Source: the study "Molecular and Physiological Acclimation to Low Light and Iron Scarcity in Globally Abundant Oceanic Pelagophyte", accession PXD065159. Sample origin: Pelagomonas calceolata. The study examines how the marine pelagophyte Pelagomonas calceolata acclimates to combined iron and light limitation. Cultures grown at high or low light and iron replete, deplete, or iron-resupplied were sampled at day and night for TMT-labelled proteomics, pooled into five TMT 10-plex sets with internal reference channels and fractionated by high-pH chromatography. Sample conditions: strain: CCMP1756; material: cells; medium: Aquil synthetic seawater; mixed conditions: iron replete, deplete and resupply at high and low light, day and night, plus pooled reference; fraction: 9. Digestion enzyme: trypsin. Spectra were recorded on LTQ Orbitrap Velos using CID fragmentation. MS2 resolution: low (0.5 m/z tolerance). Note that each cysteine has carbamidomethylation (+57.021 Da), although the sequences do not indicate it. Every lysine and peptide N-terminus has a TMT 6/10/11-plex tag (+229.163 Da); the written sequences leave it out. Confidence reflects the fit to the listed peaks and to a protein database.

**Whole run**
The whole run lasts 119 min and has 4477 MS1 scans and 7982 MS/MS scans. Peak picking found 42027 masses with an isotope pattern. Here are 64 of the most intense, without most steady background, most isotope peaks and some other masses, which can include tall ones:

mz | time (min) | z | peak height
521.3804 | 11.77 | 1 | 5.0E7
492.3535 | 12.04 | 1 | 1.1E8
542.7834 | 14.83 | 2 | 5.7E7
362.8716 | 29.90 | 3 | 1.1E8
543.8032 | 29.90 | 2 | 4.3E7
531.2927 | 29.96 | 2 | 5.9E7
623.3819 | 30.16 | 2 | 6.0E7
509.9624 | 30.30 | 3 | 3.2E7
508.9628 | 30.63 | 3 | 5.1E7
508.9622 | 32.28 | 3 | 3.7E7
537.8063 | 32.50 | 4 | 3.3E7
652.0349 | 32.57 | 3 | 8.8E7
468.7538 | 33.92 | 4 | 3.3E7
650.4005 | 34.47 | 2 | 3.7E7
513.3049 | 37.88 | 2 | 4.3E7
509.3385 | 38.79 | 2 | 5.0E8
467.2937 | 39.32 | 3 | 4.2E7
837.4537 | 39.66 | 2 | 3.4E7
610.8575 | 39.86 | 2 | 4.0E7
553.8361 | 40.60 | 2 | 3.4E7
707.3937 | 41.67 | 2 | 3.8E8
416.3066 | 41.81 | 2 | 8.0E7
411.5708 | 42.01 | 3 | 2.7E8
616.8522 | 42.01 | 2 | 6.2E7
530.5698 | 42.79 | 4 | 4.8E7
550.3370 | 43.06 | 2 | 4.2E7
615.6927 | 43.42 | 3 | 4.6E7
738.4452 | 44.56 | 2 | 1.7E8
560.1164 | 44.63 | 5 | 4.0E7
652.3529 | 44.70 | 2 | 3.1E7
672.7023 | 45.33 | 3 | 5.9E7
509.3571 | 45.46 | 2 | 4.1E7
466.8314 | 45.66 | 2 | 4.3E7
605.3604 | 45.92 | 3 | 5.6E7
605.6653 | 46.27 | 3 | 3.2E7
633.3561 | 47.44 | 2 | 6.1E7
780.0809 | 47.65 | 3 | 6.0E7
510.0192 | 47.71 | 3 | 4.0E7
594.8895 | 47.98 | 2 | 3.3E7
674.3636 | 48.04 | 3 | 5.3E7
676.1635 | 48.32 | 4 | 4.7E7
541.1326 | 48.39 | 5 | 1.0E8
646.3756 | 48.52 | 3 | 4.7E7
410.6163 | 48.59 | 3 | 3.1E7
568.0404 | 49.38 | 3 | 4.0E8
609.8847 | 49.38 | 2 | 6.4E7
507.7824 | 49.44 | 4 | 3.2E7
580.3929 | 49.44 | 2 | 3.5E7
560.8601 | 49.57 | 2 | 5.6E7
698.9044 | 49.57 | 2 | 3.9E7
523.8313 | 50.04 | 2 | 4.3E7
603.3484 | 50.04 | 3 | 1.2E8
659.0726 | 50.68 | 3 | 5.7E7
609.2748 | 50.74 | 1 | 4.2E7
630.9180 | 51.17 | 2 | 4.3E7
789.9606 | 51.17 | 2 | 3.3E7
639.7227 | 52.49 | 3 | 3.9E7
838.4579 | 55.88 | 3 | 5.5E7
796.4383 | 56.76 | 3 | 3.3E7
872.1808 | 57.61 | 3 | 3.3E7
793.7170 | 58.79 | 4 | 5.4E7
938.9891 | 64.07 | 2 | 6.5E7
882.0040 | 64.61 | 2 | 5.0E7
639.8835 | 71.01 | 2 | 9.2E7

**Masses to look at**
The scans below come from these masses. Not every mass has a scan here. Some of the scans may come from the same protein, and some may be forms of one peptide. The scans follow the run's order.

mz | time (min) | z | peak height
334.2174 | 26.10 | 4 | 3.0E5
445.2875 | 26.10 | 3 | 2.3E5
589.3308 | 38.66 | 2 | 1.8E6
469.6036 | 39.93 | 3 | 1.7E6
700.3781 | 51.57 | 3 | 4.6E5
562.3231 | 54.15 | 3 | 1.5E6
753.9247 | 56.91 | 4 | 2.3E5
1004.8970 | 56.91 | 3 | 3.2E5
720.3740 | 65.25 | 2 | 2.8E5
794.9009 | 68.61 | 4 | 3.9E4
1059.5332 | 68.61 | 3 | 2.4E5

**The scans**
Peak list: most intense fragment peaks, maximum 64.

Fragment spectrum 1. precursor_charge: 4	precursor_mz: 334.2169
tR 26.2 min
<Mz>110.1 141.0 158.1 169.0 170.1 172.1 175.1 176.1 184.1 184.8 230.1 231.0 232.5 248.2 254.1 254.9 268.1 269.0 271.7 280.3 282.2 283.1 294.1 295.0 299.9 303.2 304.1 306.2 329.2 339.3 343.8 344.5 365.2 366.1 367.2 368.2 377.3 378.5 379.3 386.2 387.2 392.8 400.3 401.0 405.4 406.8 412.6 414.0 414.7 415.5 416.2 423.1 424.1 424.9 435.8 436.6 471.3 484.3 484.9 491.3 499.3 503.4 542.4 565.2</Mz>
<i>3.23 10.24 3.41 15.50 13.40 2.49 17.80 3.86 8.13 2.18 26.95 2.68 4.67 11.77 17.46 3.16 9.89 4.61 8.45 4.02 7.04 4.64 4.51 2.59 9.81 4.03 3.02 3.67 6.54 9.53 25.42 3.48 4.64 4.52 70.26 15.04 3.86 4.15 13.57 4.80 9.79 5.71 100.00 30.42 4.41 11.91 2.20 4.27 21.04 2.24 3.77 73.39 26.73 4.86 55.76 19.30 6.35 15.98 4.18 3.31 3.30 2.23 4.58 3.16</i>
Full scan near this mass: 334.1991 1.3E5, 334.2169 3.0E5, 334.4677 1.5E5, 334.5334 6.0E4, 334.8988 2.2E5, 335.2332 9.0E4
Identified fragments: 175.1 is y1; 329.2 is y3; 343.8 is y4 2+; 400.3 is y5 2+; 435.8 is y6 2+; 484.3 is y7 2+; 367.2 is b1; 184.1 is b1 2+; 268.1 is b3 2+; 339.3 is a1; 110.1 is imm. H; 368.2 is b1 iso1
Candidate: HPALKPGR
Estimated probability: 99%
Other candidates: nothing close

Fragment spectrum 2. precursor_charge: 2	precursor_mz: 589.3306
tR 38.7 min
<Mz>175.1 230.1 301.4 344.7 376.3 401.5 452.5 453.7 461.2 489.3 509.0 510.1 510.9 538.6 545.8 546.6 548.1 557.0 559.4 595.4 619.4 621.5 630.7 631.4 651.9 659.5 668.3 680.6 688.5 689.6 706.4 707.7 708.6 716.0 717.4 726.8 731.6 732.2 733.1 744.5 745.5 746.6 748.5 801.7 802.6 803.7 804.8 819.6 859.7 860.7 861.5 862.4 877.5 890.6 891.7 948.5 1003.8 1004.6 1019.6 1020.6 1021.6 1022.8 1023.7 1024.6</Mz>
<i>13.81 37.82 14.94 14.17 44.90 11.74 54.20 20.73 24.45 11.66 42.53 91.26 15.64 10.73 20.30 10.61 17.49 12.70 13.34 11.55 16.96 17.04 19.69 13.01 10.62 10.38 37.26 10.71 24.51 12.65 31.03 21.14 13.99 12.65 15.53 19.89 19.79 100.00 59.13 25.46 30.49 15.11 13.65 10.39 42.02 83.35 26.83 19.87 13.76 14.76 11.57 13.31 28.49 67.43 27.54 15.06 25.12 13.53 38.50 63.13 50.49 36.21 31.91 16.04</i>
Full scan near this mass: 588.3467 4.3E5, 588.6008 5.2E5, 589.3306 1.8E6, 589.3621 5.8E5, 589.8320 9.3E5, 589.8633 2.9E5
Identified fragments: 175.1 is y1; 559.4 is y5; 717.4 is y7; 877.5 is y8; 301.4 is b1; 461.2 is b2; 619.4 is b4; 706.4 is b5; 819.6 is b6; 890.6 is b7; 688.5 is b5-H2O; 689.6 is b5-H2O iso1; 891.7 is b7 iso1
Candidate: ACSASLALR
Estimated probability: 99%
Other candidates: nothing close

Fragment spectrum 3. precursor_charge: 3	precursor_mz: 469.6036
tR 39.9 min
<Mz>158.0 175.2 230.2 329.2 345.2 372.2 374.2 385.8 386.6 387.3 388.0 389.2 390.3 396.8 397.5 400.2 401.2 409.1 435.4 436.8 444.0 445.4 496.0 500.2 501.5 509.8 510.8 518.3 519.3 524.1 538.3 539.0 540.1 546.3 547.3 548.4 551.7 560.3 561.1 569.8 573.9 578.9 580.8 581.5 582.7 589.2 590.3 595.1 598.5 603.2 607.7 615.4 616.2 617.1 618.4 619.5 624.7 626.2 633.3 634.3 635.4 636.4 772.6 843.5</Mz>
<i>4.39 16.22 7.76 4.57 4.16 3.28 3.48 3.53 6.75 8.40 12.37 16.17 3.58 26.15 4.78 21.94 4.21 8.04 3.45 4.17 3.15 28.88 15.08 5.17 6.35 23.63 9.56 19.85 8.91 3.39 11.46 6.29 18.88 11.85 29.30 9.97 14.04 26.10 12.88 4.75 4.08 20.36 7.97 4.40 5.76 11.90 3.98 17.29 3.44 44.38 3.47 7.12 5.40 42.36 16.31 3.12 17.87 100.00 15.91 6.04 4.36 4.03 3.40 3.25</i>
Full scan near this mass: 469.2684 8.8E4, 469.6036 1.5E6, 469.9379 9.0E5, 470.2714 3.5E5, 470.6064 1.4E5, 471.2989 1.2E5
Identified fragments: 175.2 is y1; 389.2 is y3; 518.3 is y4; 633.3 is y5; 540.1 is y9 2+; 329.2 is b1; 400.2 is b2; 547.3 is b3; 618.4 is b4; 388.0 is b5 2+; 445.4 is b6 2+; 509.8 is b7 2+; 560.3 is b8 2+; 617.1 is b9 2+; 500.2 is y4-H2O; 390.3 is y3 iso1; 401.2 is b2 iso1; 548.4 is b3 iso1; 619.5 is b4 iso1; 634.3 is y5 iso1
Candidate: VAFARDETLR
Estimated probability: 99%
Other candidates: nothing close

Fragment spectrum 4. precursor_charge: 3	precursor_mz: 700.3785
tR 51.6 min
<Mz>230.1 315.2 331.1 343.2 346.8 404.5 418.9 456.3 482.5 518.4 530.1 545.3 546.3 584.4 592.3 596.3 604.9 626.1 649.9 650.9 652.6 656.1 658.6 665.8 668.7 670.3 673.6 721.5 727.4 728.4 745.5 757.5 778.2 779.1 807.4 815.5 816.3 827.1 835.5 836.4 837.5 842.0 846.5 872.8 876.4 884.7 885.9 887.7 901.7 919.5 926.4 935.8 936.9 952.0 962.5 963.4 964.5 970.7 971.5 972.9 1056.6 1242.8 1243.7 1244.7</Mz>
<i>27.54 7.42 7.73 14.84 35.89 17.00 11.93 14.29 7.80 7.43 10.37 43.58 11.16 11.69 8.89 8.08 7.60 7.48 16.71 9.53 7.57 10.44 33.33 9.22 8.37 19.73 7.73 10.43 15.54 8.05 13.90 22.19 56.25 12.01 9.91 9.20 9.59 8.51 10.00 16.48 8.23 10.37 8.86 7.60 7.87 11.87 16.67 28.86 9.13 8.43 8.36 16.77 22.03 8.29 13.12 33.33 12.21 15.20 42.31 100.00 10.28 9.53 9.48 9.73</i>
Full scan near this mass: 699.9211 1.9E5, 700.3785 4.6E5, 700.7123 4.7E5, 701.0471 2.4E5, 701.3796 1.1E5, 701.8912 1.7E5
Identified fragments: 346.8 is y3 2+; 807.4 is y4; 404.5 is y4 2+; 518.4 is y6 2+; 721.5 is y10 2+; 778.2 is y11 2+; 835.5 is y12 2+; 331.1 is b1; 545.3 is b3; 658.6 is b4; 745.5 is b5; 482.5 is b7 2+; 919.5 is y5-NH3; 727.4 is b5-H2O; 963.4 is b7 or b13 2+; 546.3 is b3 iso1; 728.4 is b5-H2O iso1
Candidate: TVDISFATVEDCKR
Estimated probability: 99%
Other candidates: nothing close

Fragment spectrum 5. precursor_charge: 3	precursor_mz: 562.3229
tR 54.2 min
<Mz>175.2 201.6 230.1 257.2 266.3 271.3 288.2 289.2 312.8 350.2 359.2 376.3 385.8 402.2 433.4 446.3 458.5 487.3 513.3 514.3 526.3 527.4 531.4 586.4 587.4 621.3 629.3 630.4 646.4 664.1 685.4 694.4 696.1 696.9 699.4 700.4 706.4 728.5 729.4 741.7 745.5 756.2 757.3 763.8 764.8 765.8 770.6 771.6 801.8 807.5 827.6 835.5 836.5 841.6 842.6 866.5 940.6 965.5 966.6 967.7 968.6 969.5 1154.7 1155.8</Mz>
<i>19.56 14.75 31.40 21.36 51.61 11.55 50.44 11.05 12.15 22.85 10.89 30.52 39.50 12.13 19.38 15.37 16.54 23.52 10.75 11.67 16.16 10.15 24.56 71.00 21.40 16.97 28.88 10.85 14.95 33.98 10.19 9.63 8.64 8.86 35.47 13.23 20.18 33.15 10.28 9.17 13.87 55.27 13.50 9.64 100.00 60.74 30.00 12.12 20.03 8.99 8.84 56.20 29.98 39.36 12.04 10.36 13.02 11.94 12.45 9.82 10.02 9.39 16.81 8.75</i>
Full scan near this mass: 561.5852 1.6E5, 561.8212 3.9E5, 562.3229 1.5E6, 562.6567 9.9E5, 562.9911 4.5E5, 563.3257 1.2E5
Identified fragments: 175.2 is y1; 402.2 is y3; 531.4 is y4; 266.3 is y4 2+; 646.4 is y5; 745.5 is y6; 458.5 is y8 2+; 664.1 is y12 2+; 359.2 is b1; 487.3 is b2; 586.4 is b3; 699.4 is b4; 770.6 is b5; 841.6 is b6; 940.6 is b7; 1154.7 is b9; 756.2 is b12 2+; 513.3 is y4-H2O; 514.3 is y4-NH3; 629.3 is y5-NH3; 968.6 is y9-H2O; 587.4 is b3 iso1; 630.4 is y5-NH3 iso1; 700.4 is b4 iso1; 771.6 is b5 iso1; 842.6 is b6 iso1; 1155.8 is b9 iso1
Candidate: EQVLAAVVDEARR
Estimated probability: 99%
Other candidates: nothing close

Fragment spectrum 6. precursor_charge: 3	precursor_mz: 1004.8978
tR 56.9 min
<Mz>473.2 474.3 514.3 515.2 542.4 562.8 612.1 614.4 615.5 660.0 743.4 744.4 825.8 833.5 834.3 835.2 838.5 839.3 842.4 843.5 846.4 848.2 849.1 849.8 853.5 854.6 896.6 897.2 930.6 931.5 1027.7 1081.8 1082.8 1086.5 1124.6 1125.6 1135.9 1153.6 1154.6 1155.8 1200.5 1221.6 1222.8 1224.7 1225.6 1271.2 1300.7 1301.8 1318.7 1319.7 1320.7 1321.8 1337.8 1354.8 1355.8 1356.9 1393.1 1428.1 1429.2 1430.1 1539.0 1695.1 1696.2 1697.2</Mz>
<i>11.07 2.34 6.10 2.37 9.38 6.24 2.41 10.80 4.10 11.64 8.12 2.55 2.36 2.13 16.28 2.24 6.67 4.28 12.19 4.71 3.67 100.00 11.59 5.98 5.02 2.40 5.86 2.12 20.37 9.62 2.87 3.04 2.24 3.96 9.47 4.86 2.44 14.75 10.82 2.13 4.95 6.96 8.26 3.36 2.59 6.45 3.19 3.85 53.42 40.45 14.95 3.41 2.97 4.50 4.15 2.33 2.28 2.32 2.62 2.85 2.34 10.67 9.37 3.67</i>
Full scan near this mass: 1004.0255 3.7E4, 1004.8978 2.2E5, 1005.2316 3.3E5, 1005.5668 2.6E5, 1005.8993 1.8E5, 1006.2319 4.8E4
Identified fragments: 473.2 is y5; 833.5 is y9; 514.3 is y11 2+; 1124.6 is y12; 562.8 is y12 2+; 1221.6 is y13; 1318.7 is y14; 660.0 is y14 2+; 838.5 is y15 2+; 930.6 is y17 2+; 614.4 is b4; 743.4 is b5; 842.4 is b6; 1153.6 is b9; 1224.7 is b10; 1337.8 is b11; 1695.1 is b12; 848.2 is b12 2+; 896.6 is b13 2+; 1300.7 is y14-H2O; 1354.8 is y25-H2O 2+; 474.3 is y5 iso1; 615.5 is b4 iso1; 744.4 is b5 iso1; 843.5 is b6 iso1; 1125.6 is y12 iso1; 1154.6 is b9 iso1; 1225.6 is b10 iso1; 1319.7 is y14 iso1; 1696.2 is b12 iso1
Candidate: GVLDEVPVDALKPPPPPSSADGAVAR
Estimated probability: 99%
Other candidates: nothing close

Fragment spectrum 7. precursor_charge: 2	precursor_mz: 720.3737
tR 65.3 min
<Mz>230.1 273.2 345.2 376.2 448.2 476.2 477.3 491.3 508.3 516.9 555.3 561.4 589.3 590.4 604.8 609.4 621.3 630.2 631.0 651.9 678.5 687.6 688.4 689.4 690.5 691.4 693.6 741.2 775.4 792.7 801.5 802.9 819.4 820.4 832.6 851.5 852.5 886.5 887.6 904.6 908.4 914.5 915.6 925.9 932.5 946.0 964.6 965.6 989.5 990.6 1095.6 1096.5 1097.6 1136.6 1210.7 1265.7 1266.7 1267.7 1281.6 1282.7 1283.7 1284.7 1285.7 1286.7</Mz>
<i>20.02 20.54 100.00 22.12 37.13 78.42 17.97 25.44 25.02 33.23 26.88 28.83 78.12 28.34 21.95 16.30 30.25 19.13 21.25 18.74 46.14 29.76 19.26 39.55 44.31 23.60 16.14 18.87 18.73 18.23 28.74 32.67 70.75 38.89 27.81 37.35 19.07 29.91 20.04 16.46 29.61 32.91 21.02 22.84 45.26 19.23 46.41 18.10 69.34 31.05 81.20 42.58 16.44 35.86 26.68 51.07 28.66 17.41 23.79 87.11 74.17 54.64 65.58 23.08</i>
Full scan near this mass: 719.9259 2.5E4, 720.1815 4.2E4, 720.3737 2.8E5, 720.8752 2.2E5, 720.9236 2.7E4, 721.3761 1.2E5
Identified fragments: 508.3 is y4; 621.3 is y5; 851.5 is y7; 964.6 is y8; 1095.6 is y9; 345.2 is b1; 476.2 is b2; 589.3 is b3; 819.4 is b5; 932.5 is b6; 989.5 is b7; 1136.6 is b8; 1265.7 is b9; 491.3 is y4-NH3; 801.5 is b5-H2O; 914.5 is b6-H2O; 448.2 is a2; 561.4 is a3; 477.3 is b2 iso1; 590.4 is b3 iso1; 820.4 is b5 iso1; 852.5 is y7 iso1; 915.6 is b6-H2O iso1; 965.6 is y8 iso1; 990.6 is b7 iso1; 1096.5 is y9 iso1; 1266.7 is b9 iso1
Candidate: DMLETLGFER
Estimated probability: 99%
Other candidates: nothing close

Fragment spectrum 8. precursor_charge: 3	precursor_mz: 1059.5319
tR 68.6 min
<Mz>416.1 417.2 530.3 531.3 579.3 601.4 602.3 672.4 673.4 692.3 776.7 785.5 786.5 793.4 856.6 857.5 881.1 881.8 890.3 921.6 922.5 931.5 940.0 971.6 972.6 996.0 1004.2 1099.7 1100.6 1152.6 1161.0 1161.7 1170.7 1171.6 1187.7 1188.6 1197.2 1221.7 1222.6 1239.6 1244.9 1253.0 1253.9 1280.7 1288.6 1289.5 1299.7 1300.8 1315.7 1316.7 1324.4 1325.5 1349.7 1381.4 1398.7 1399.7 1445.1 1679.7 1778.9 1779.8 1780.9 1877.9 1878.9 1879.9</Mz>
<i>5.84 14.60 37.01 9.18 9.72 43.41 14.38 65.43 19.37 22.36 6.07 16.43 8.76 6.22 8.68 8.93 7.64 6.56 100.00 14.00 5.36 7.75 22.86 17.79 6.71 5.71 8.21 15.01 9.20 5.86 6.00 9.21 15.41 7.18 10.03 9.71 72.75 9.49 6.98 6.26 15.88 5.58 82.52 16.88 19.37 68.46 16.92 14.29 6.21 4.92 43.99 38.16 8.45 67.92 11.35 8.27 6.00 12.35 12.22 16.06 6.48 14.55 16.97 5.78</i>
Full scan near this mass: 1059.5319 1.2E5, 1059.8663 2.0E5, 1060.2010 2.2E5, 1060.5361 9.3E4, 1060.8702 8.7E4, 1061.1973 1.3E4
Identified fragments: 417.2 is y3; 530.3 is y4; 601.4 is y5; 672.4 is y6; 785.5 is y7; 856.6 is y8; 971.6 is y9; 1099.7 is y10; 1170.7 is y11; 1299.7 is y12; 1398.7 is y13; 1381.4 is y25 2+; 579.3 is b2; 692.3 is b3; 793.4 is b4; 921.6 is b5; 1221.7 is b8; 1349.7 is b9; 1679.7 is b12; 1778.9 is b13; 890.3 is b13 2+; 1877.9 is b14; 940.0 is b14 2+; 1004.2 is b15 2+; 1161.0 is b18 2+; 1288.6 is b21 2+; 1324.4 is b22 2+; 881.1 is b13-H2O 2+; 1187.7 is b19-H2O 2+; 531.3 is y4 iso1; 602.3 is y5 iso1; 673.4 is y6 iso1; 786.5 is y7 iso1; 922.5 is b5 iso1; 972.6 is y9 iso1; 1100.6 is y10 iso1; 1171.6 is y11 iso1; 1222.6 is b8 iso1; 1300.8 is y12 iso1; 1399.7 is y13 iso1; 1779.8 is b13 iso1; 1878.9 is b14 iso1
Candidate: WYLTQNGEQDSQVVEAQDAIAALQNR
Estimated probability: 99%
Other candidates: nothing close

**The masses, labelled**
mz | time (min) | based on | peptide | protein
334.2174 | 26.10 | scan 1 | HPALKPGR | Myosin motor domain-containing protein (A0A8J2WZ95)
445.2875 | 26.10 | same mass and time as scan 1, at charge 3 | HPALKPGR | Myosin motor domain-containing protein (A0A8J2WZ95)
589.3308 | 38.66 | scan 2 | ACSASLALR | EF-hand domain-containing protein (A0A8J2SDE6)
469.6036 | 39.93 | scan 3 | VAFARDETLR | EF-hand domain-containing protein (A0A8J2SDE6)
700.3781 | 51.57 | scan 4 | TVDISFATVEDCKR | Myosin motor domain-containing protein (A0A8J2WZ95)
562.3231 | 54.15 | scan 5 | EQVLAAVVDEARR | Myosin motor domain-containing protein (A0A8J2WZ95)
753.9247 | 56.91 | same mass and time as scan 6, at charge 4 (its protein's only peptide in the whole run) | GVLDEVPVDALKPPPPPSSADGAVAR | UBA domain-containing protein (A0A7S4E9Y1) (rests on one peptide)
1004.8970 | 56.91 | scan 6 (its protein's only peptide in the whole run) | GVLDEVPVDALKPPPPPSSADGAVAR | UBA domain-containing protein (A0A7S4E9Y1) (rests on one peptide)
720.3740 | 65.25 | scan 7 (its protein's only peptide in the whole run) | DMLETLGFER | Uncharacterized protein (A0A8J2SUF4) (rests on one peptide)
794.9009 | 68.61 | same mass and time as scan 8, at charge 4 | WYLTQNGEQDSQVVEAQDAIAALQNR | EF-hand domain-containing protein (A0A8J2SDE6)
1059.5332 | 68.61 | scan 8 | WYLTQNGEQDSQVVEAQDAIAALQNR | EF-hand domain-containing protein (A0A8J2SDE6)

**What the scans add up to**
- Scans 1, 4 and 5: 3 peptides of Myosin motor domain-containing protein (PECAL_4P17010, A0A8J2WZ95). These scans cover residues 814-821, 1061-1073 and 1244-1257 of its 1296 residues.
- Scans 2, 3 and 8: 3 peptides of EF-hand domain-containing protein (PECAL_1P19630, A0A8J2SDE6). These scans cover residues 283-292, 330-355 and 714-722 of its 771 residues.